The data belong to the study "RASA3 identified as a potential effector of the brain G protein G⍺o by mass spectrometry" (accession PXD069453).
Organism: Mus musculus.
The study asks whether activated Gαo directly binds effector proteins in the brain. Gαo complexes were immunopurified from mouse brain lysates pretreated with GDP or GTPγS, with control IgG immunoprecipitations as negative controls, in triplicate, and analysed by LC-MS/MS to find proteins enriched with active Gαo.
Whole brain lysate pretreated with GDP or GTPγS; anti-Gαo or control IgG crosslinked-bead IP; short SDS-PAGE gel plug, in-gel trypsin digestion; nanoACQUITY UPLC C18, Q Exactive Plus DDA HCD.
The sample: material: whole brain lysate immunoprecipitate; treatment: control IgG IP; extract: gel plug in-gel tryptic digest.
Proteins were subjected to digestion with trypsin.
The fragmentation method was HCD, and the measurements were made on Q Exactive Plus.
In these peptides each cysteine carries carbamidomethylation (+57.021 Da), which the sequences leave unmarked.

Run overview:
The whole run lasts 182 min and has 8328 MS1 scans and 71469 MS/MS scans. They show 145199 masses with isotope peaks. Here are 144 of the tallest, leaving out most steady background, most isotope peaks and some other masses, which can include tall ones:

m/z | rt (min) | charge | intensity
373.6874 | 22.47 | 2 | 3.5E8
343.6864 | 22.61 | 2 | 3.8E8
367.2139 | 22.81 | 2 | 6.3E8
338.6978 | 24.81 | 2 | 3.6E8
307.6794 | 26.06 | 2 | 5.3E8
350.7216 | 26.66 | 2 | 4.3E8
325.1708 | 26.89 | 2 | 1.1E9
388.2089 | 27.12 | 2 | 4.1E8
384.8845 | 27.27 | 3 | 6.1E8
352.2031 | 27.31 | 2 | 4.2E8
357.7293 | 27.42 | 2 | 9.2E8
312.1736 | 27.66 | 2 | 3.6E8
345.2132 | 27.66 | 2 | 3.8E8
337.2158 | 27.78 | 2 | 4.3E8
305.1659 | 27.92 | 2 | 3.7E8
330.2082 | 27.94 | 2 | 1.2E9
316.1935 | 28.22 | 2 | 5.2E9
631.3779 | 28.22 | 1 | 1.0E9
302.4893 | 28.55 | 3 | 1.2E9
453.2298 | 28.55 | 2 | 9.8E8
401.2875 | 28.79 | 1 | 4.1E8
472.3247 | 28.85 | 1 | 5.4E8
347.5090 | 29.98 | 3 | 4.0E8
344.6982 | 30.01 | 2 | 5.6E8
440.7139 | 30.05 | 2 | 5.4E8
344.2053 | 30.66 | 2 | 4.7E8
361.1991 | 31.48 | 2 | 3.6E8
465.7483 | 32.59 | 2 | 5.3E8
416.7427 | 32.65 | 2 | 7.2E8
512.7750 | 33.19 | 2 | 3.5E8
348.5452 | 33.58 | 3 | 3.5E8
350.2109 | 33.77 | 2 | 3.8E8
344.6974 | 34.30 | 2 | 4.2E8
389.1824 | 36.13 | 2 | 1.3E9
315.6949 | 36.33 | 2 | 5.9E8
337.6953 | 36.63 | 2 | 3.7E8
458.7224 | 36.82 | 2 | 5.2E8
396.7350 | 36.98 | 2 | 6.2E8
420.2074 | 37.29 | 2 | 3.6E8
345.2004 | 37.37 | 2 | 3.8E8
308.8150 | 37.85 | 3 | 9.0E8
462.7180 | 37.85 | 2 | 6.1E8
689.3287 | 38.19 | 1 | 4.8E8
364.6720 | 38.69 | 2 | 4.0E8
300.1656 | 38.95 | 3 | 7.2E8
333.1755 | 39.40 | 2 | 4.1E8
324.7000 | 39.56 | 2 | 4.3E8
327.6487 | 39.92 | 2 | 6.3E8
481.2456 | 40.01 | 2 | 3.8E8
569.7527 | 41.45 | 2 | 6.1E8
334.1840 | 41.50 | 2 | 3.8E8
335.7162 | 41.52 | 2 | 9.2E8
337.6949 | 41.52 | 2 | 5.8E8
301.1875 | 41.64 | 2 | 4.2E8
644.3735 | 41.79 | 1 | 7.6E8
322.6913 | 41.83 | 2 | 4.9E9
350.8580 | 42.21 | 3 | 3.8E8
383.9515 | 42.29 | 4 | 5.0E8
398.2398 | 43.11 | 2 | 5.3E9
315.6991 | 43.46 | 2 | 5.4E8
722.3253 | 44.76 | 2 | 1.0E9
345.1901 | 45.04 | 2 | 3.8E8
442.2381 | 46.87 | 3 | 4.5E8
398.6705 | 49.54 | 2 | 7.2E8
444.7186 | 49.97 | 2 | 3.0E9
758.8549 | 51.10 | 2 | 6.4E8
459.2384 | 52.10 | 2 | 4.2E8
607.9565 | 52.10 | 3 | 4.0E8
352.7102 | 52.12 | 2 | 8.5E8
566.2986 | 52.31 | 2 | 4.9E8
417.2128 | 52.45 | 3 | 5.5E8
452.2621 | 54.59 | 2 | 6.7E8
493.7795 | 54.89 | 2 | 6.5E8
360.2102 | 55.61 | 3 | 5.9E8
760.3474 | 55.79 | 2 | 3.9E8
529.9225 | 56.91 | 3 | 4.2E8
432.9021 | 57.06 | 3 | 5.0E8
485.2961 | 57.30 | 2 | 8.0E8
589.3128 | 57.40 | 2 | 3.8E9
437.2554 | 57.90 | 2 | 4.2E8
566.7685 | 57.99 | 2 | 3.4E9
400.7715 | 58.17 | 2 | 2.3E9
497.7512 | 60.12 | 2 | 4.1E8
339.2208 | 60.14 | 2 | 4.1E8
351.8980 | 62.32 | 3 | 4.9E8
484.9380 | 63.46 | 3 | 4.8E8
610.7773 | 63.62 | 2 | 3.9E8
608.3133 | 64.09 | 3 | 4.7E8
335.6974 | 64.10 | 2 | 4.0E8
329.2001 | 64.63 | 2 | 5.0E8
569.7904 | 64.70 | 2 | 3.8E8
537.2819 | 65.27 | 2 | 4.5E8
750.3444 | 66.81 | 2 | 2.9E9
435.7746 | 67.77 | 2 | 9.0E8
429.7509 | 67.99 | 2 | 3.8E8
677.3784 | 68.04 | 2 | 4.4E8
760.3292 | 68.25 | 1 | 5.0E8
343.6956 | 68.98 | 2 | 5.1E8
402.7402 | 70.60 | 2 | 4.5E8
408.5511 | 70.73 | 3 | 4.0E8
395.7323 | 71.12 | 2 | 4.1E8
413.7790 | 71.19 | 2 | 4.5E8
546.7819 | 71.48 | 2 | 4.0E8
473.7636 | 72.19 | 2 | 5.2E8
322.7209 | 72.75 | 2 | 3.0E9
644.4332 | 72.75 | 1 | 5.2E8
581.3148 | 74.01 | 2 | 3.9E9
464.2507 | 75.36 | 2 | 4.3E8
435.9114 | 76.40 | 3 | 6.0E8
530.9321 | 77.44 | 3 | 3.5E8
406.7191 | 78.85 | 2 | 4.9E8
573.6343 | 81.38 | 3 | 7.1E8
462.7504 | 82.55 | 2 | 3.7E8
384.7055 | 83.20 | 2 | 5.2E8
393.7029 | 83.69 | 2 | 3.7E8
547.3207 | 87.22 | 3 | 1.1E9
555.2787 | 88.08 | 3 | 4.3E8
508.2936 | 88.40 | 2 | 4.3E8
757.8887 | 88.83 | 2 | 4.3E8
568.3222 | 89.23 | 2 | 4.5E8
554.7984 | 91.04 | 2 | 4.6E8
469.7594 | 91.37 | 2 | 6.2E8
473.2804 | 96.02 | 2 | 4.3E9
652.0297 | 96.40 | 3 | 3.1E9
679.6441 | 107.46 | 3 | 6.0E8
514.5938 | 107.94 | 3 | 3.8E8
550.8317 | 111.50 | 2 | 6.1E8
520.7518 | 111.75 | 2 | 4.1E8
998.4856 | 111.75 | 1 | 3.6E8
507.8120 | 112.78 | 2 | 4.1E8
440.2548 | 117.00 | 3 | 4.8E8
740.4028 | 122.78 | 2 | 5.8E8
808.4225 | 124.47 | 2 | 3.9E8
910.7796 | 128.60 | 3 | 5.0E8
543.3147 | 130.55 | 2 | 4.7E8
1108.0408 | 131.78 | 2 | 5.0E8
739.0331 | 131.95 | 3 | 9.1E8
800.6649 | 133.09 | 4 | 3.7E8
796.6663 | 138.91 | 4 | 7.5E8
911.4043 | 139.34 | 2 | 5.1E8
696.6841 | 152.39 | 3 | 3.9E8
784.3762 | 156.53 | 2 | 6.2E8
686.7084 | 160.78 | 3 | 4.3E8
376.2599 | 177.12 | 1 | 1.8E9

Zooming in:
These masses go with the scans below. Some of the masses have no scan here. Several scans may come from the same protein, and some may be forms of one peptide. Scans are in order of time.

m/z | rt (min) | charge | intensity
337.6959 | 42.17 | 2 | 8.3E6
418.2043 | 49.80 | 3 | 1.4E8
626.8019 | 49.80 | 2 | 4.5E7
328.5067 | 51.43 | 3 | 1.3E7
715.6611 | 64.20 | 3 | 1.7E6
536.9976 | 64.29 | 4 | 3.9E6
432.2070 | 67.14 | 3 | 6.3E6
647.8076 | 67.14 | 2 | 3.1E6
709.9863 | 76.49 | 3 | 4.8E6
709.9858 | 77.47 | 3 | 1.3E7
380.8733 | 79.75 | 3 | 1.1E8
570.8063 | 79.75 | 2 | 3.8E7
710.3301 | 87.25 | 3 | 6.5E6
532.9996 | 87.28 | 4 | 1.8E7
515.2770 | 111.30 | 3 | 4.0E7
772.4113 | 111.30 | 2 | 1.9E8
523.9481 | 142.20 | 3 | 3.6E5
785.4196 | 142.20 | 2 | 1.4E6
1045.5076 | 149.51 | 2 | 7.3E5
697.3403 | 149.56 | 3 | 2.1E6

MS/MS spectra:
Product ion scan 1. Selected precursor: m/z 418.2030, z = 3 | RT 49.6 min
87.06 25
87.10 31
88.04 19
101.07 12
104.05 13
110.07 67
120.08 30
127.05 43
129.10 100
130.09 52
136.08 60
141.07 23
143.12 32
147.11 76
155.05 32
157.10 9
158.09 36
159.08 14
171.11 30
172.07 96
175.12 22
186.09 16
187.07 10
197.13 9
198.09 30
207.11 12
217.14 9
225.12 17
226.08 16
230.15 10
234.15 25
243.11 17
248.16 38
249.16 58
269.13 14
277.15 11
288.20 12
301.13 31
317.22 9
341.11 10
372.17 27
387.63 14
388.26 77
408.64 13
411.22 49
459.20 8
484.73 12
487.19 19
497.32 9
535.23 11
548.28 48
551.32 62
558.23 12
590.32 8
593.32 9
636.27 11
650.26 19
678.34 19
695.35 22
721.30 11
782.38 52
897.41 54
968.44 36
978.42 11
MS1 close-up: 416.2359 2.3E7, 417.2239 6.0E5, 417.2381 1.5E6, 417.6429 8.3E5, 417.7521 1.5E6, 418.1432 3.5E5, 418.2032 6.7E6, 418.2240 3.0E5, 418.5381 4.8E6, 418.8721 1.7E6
Annotated peaks:
imm. N 87.06
imm. D 88.04
imm. H 110.07
imm. F 120.08
y1-H2O 129.10
y1-NH3 130.09
imm. Y 136.08
a2 143.12
y1 147.11
b2 171.11
y2-H2O 230.15
int(GNA) 243.11
y2 248.16
int(SFH) 372.17
y3 411.22
y8^2 484.73
int(DSFH) 487.19
int(SFHY) 535.23
y4 548.28
y5 695.35
y6 782.38
y7 897.41
y8 968.44
Rank 1: LGNADSFHYTK
Confidence: 99%

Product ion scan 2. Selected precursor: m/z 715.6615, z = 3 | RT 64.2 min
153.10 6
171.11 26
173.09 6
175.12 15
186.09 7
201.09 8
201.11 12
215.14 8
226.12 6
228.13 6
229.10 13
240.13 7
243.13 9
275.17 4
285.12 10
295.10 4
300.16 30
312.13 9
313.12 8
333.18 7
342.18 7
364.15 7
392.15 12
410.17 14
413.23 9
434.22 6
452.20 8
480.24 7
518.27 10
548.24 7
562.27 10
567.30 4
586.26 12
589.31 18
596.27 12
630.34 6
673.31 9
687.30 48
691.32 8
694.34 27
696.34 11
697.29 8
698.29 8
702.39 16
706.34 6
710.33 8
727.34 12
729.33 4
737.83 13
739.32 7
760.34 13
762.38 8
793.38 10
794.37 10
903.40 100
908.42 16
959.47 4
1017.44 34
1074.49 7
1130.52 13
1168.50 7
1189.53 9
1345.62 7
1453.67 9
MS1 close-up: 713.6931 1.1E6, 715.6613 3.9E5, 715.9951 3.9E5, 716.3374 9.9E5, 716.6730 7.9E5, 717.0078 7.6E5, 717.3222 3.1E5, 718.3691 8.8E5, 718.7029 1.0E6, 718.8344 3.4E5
Annotated peaks:
y1 175.12
b2 186.09
int(IEG) 300.16
b4-H2O 312.13
b4-NH3 313.12
int(PMI) 342.18
b5-NH3 410.17
y8^2 480.24
y5-CH4SO 567.30
y10-H2O^2 586.26
y12^2 673.31
y6-CH4SO 696.34
y13-NH3^2 729.33
y13^2 737.83
y6 760.34
y14-CH4SO^2 762.38
y14^2 794.37
y16^2 908.42
y8 959.47
y9 1074.49
b12-H2O 1168.50
y10 1189.53
y12 1345.62
Rank 1: QGGSPMIEGVDDAKEM(+15.99)AHTR
Confidence: 99%

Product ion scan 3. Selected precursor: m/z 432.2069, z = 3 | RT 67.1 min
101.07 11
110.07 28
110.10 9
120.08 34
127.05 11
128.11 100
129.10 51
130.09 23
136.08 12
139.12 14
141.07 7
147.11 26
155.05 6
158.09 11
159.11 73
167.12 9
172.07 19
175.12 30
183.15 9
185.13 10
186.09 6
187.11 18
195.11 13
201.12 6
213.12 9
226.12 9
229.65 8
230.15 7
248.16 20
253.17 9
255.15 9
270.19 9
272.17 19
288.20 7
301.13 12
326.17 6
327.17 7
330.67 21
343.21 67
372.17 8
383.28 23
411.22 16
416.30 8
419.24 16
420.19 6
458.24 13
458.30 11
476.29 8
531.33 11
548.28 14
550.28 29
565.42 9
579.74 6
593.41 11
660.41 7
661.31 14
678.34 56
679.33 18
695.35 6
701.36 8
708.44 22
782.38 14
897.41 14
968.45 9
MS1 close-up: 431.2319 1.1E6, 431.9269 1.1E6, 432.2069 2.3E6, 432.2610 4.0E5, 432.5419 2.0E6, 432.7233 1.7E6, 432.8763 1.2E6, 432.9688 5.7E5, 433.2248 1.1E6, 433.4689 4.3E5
Compared with scan 1, the neutral mass is about 42.01 Da heavier. Shared peaks include that scan's y1, y2, y3, y4, y5, y6, y7 and y8. Moved by the same mass: that scan's b2 to 213.12.
Annotated peaks:
imm. H 110.07
imm. F 120.08
a1 128.11
y1-H2O 129.10
y1-NH3 130.09
imm. Y 136.08
y1 147.11
a2 185.13
b2-H2O 195.11
b2 213.12
y2-H2O 230.15
y2 248.16
b3 327.17
int(SFH) 372.17
y3 411.22
y4 548.28
y5 695.35
y6 782.38
y7 897.41
y8 968.45
Rank 1: (+42.01)-LGNADSFHYTK
Confidence: 85%
Also possible: another sequence or form - 15%

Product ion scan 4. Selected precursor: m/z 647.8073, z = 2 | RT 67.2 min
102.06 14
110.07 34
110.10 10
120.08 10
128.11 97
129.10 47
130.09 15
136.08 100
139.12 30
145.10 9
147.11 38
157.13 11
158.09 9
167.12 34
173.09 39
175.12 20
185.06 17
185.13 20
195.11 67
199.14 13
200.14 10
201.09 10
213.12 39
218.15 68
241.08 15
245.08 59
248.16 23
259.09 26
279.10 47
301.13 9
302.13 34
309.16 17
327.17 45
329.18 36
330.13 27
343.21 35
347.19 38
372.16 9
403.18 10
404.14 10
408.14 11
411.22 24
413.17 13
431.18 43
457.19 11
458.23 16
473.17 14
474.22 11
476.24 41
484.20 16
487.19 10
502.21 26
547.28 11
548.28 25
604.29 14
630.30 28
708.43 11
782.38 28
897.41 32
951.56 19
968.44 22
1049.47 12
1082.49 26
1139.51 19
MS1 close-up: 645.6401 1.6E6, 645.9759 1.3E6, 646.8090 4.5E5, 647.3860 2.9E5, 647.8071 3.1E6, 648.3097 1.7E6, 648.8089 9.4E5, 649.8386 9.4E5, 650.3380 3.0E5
Same neutral mass as scan 3, at another charge and at about the same time. Recurring here: scan 3's b3, y1, y2, y3, y4, y6, y7 and y8.
Annotated peaks:
imm. H 110.07
imm. F 120.08
a1 128.11
y1-H2O 129.10
y1-NH3 130.09
imm. Y 136.08
y1 147.11
a2 185.13
b2-H2O 195.11
b2 213.12
y2 248.16
int(HY) 301.13
b3-H2O 309.16
b3 327.17
int(SFH) 372.16
y3 411.22
int(DSFH) 487.19
y4 548.28
y6 782.38
y7 897.41
y8 968.44
y9 1082.49
y10 1139.51
Rank 1: (+42.01)-LGNADSFHYTK
Confidence: 85%
Also possible: another sequence or form - 15%

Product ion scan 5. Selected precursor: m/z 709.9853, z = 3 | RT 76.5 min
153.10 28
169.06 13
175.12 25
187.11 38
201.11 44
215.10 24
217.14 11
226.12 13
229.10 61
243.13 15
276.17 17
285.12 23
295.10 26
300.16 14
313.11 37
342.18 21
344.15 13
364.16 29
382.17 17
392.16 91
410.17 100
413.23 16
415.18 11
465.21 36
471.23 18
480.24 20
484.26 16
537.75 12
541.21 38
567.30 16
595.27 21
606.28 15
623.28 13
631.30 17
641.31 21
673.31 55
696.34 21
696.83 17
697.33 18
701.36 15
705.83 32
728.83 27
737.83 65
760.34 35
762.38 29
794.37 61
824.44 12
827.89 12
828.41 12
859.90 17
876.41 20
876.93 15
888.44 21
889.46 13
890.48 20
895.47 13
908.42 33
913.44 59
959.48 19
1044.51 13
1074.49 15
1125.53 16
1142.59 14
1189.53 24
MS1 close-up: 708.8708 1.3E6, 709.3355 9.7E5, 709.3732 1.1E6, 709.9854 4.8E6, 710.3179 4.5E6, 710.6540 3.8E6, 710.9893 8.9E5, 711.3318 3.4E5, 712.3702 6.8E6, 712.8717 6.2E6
Against scan 2, this peptide measures about 17.03 Da lighter. The peaks in common include that scan's y8, y8^2, y9, y10, y12^2, y13^2, y14^2 and y16^2. Shifted by that mass: that scan's b2 to 169.06.
Annotated peaks:
b2 169.06
y1 175.12
int(VD-CO) 187.11
int(PM-CO) 201.11
int(VD) 215.10
int(PM) 229.10
int(IE) 243.13
y2 276.17
a4 285.12
b4-H2O 295.10
int(IEG) 300.16
b4 313.11
int(PMI) 342.18
a5 382.17
b5-H2O 392.16
b5 410.17
y3 413.23
int(PMIE) 471.23
y8^2 480.24
y4 484.26
b6 541.21
y5-CH4SO 567.30
y5 631.30
y12-CH4SO^2 641.31
y12^2 673.31
y6-CH4SO 696.34
y13-CH4SO^2 705.83
y13-H2O^2 728.83
y13^2 737.83
y6 760.34
y14-CH4SO^2 762.38
y14^2 794.37
y7-CH4SO 824.44
y15-CH4SO^2 827.89
y15^2 859.90
y7 888.44
y8-CH4SO 895.47
y16^2 908.42
y8 959.48
y9 1074.49
y10-CH4SO 1125.53
y10 1189.53
Rank 1: (-17.03)-QGGSPMIEGVDDAKEM(+15.99)AHTR
Confidence: 99%

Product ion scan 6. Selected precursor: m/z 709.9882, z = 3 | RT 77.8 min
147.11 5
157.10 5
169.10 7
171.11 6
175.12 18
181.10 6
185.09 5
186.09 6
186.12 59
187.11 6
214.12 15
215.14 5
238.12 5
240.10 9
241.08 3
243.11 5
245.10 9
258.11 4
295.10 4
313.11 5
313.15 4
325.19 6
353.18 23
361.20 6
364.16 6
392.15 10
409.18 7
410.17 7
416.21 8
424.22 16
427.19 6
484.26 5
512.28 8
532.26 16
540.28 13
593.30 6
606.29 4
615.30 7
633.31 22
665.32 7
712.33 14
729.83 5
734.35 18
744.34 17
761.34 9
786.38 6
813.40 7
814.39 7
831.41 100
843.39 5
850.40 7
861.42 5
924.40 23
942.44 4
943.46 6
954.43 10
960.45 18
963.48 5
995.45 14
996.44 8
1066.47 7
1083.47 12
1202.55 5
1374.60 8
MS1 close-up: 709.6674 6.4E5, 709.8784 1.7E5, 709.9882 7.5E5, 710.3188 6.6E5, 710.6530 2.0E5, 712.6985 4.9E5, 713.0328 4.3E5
The same precursor as scan 5. A modification may sit on another residue here, which would move the fragments between the two sites. Recurring here: that scan's b4, b5, y1 and y4.
Annotated peaks:
y1 175.12
b4-H2O 295.10
b4 313.11
y6-NH3^2 364.16
b5-H2O 392.15
b5 410.17
y4 484.26
b7-CH4SO 606.29
y5 615.30
y12^2 665.32
y13^2 729.83
y6 744.34
y14^2 786.38
Rank 1: (-17.03)-QGGSPM(+15.99)IEGVDDAKEMAHTR
Confidence: 90%

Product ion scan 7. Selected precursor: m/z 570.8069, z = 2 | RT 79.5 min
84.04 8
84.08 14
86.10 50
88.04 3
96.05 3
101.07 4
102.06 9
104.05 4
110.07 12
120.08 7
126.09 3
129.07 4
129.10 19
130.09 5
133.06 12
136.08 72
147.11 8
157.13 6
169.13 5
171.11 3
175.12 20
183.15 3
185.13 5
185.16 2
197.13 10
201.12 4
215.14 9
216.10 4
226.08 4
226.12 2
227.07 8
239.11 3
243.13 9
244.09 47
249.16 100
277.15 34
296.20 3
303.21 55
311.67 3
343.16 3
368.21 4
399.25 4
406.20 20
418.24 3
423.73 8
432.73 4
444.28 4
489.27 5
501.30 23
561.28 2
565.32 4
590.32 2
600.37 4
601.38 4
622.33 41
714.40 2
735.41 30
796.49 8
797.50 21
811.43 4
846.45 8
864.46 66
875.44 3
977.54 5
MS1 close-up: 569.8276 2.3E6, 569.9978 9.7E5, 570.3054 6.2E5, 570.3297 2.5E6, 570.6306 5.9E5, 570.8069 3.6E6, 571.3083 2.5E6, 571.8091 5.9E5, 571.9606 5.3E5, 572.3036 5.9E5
Annotated peaks:
imm. E-H2O 84.04
imm. K-NH3 84.08
imm. L/I 86.10
imm. D 88.04
imm. E 102.06
imm. F 120.08
imm. Y 136.08
int(IG) 171.11
y1 175.12
int(IE-CO) 215.14
int(IE) 243.13
a2 249.16
b2 277.15
y2 303.21
y5^2 311.67
y6^2 368.21
b3 406.20
y3 418.24
y7-H2O^2 423.73
y7^2 432.73
y8^2 489.27
y5 622.33
y6 735.41
y7-H2O 846.45
y7 864.46
y8 977.54
Rank 1: YIEIGFDKR
Confidence: 99%

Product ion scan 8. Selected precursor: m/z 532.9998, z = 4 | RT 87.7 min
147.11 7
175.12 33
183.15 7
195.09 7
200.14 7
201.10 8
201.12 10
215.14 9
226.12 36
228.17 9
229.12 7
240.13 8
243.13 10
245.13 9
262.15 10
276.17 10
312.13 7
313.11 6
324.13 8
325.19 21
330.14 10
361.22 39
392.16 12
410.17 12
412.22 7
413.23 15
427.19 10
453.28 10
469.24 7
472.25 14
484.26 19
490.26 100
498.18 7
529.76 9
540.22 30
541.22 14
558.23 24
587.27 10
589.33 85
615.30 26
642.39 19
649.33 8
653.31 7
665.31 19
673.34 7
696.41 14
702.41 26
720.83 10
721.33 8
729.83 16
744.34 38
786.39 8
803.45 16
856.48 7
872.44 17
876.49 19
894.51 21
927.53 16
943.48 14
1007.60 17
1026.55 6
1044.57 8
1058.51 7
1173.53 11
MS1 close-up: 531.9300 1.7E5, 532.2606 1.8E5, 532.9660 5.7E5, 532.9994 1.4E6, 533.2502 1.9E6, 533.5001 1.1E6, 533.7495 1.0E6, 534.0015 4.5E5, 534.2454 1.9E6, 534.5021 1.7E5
Relative to scan 2, this peptide measures about 15.99 Da lighter. Recurring here: that scan's y1. Moved by the same mass, divided by the ion's charge: scan 2's y6 to 744.34, y8 to 943.48, y8^2 to 472.25, y9 to 1058.51, y10 to 1173.53.
Annotated peaks:
y1 175.12
y2 276.17
b4-H2O 312.13
b4-NH3 313.11
b4 330.14
b5-NH3 410.17
y3 413.23
b5 427.19
y8^2 472.25
y4 484.26
y9^2 529.76
b6-H2O 540.22
b6 558.23
y10^2 587.27
y5 615.30
b7-H2O 653.31
y12^2 665.31
y13-H2O^2 720.83
y13-NH3^2 721.33
y13^2 729.83
y6 744.34
y7 872.44
y8 943.48
y9 1058.51
y10 1173.53
Rank 1: QGGSPMIEGVDDAKEMAHTR
Confidence: 99%

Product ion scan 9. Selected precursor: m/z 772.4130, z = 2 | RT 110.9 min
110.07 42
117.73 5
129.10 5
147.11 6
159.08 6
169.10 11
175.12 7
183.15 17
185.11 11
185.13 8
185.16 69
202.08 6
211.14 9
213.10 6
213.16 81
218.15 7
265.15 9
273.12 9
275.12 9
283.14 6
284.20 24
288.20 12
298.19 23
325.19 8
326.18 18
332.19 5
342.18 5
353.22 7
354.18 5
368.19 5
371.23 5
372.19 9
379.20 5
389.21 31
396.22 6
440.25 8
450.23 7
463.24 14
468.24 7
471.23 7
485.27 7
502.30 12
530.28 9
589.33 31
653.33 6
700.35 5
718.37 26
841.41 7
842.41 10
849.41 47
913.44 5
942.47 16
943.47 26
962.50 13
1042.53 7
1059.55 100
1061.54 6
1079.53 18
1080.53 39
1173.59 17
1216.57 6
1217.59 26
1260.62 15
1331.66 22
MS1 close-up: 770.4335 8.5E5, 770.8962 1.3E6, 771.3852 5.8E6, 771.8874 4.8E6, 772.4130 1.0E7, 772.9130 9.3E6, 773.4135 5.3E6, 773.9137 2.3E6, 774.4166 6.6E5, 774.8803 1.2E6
Annotated peaks:
y1-H2O 129.10
y1 147.11
int(AS) 159.08
int(PI-CO) 183.15
int(LA) 185.13
a2 185.16
int(SN) 202.08
int(PI) 211.14
b2 213.16
y2 218.15
int(ASN) 273.12
b3 284.20
int(NPI) 325.19
y3 332.19
int(PIM) 342.18
b4-H2O 353.22
b4 371.23
y4-NH3 372.19
y4 389.21
b5-NH3 468.24
int(PIME) 471.23
b5 485.27
y5 502.30
y10^2 530.28
y6 589.33
y7-H2O 700.35
y7 718.37
y8 849.41
y9 962.50
b10 1042.53
y10 1059.55
y11 1173.59
y12 1260.62
y13 1331.66
Rank 1: VLASNPIMESIGNAK
Confidence: 99%

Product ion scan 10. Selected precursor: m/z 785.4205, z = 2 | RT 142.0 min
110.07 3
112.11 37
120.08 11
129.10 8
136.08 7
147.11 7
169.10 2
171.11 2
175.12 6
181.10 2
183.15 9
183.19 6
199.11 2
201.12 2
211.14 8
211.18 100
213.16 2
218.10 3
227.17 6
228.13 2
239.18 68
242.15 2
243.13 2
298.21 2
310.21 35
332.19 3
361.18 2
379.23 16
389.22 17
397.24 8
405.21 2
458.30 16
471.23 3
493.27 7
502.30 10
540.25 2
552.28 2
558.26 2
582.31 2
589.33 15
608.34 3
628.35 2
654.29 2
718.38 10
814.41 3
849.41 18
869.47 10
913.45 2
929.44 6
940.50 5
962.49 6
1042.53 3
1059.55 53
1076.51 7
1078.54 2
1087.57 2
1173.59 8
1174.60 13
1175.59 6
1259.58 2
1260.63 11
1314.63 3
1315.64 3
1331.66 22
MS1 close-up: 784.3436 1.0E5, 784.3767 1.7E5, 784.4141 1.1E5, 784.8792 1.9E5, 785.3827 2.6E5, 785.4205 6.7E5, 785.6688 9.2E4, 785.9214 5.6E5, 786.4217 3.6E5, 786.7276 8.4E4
Against scan 9, this peptide measures about 26.01 Da heavier. Shared peaks include that scan's y6, y7, y8, y9, y10, y11, y12 and y13. Shifted by that mass: that scan's b2 to 239.18, b3 to 310.21, b4 to 397.24.
Annotated peaks:
y1-H2O 129.10
y1 147.11
int(IG) 171.11
int(PI-CO) 183.15
y2-NH3 201.12
int(PI) 211.14
a2 211.18
b2 239.18
b3 310.21
y3 332.19
b4-H2O 379.23
y4 389.22
b4 397.24
int(PIME) 471.23
b5-H2O 493.27
y5 502.30
int(PIMES) 558.26
y6 589.33
b6 608.34
y7 718.38
y8 849.41
y9 962.49
y10 1059.55
y11 1173.59
y12 1260.63
y13-NH3 1314.63
y13-NH3+i 1315.64
y13 1331.66
Rank 1: (+26.02)-VLASNPIMESIGNAK
Confidence: 85%
Also possible: another sequence or form - 15%

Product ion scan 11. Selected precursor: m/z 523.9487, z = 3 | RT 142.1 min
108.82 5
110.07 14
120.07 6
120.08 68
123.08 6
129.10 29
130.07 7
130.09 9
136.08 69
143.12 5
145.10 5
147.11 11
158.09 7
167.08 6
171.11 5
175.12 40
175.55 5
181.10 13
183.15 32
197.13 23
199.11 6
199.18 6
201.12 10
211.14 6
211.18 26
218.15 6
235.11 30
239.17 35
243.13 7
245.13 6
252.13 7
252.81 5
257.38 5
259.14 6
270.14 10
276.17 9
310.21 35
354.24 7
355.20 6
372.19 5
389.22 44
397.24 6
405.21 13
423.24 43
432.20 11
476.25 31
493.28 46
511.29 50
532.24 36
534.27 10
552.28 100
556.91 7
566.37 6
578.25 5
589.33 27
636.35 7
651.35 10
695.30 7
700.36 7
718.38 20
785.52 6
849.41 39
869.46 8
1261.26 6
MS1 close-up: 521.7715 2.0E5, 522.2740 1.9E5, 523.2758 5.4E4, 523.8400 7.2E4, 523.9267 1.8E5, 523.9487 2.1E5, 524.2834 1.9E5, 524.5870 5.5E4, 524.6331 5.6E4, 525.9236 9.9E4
The same neutral mass as scan 10, at another charge and at about the same time. Recurring here: that scan's b2, b3, b4, y1, y4, y6, y7 and y8.
Annotated peaks:
y1-H2O 129.10
y1-NH3 130.09
y1 147.11
y2-NH3 201.12
a2 211.18
y2 218.15
b2 239.17
b3 310.21
y4-NH3 372.19
y4 389.22
b4 397.24
b5-H2O 493.28
b5 511.29
y6 589.33
y7-H2O 700.36
y7 718.38
y8 849.41
Rank 1: (+26.02)-VLASNPIMESIGNAK
Confidence: 90%

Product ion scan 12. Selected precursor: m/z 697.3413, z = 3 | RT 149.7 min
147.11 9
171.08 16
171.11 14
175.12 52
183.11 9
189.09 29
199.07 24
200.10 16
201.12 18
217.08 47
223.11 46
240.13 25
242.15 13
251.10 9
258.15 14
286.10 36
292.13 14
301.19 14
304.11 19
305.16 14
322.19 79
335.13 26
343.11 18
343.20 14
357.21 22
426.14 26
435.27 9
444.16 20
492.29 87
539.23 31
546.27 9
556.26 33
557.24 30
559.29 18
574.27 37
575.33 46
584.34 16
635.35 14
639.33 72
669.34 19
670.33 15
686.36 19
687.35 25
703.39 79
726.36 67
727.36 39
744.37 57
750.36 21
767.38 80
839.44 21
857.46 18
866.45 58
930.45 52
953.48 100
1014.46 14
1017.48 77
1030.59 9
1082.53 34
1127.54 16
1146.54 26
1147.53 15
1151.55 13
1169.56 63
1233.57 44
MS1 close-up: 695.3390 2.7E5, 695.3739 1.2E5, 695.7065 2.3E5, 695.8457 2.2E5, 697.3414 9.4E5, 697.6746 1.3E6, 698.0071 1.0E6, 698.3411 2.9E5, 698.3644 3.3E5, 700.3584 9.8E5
Annotated peaks:
int(LG) 171.11
y1 175.12
int(IS-H2O) 183.11
int(SE-CO) 189.09
int(SE-H2O) 199.07
b2 200.10
int(IS) 201.12
int(SE) 217.08
int(SY-CO) 223.11
int(GIS-H2O) 240.13
int(SY) 251.10
int(GIS) 258.15
int(SES-H2O) 286.10
int(YQ) 292.13
int(SES) 304.11
y2-NH3 305.16
y2 322.19
b3-NH3 343.11
y3 435.27
b4-NH3 444.16
y4 492.29
a5 546.27
b5-H2O 556.26
b5-NH3 557.24
b5 574.27
y5-CH4SO 575.33
y5 639.33
b6-H2O 669.34
b6-NH3 670.33
b6 687.35
y6-CH4SO 703.39
b7-H2O 726.36
b7 744.37
y6-NH3 750.36
y6 767.38
b8-H2O 839.44
b8 857.46
y7-CH4SO 866.45
y7 930.45
y8-CH4SO 953.48
y8 1017.48
y9-CH4SO 1082.53
y9 1146.54
y10-CH4SO 1169.56
y10 1233.57
Rank 1: QACTLLGISESYQM(+15.99)GIFR
Confidence: 99%

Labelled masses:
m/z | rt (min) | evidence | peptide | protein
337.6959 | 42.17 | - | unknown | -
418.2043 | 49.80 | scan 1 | LGNADSFHYTK | Myo5a
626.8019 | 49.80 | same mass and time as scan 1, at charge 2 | LGNADSFHYTK | Myo5a
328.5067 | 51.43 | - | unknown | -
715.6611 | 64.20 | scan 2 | QGGSPMIEGVDDAKEM(+15.99)AHTR | Myo5a
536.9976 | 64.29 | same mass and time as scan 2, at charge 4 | QGGSPMIEGVDDAKEM(+15.99)AHTR | Myo5a
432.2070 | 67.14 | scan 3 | (+42.01)-LGNADSFHYTK | Myo5a
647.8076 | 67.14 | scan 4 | (+42.01)-LGNADSFHYTK | Myo5a
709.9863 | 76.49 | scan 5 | (-17.03)-QGGSPMIEGVDDAKEM(+15.99)AHTR | Myo5a
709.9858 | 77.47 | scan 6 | (-17.03)-QGGSPM(+15.99)IEGVDDAKEMAHTR | Myo5a
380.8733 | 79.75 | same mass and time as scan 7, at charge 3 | YIEIGFDKR | Myo5a
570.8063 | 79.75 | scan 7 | YIEIGFDKR | Myo5a
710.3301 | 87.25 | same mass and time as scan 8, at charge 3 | QGGSPMIEGVDDAKEMAHTR | Myo5a
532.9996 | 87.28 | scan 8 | QGGSPMIEGVDDAKEMAHTR | Myo5a
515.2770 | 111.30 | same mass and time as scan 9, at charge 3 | VLASNPIMESIGNAK | Myo5a
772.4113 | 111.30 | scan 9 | VLASNPIMESIGNAK | Myo5a
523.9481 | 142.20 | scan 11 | (+26.02)-VLASNPIMESIGNAK | Myo5a
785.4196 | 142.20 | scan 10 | (+26.02)-VLASNPIMESIGNAK | Myo5a
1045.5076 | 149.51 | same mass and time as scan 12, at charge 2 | QACTLLGISESYQM(+15.99)GIFR | Myo5a
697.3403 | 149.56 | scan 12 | QACTLLGISESYQM(+15.99)GIFR | Myo5a

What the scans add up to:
- Scans 1, 2, 3, 4, 5, 6, 7, 8, 9, 10, 11 and 12: 5 peptides of Unconventional myosin-Va (Myo5a, Q99104). These scans cover residues 196-210, 223-231 and 279-327 of its 1853 residues.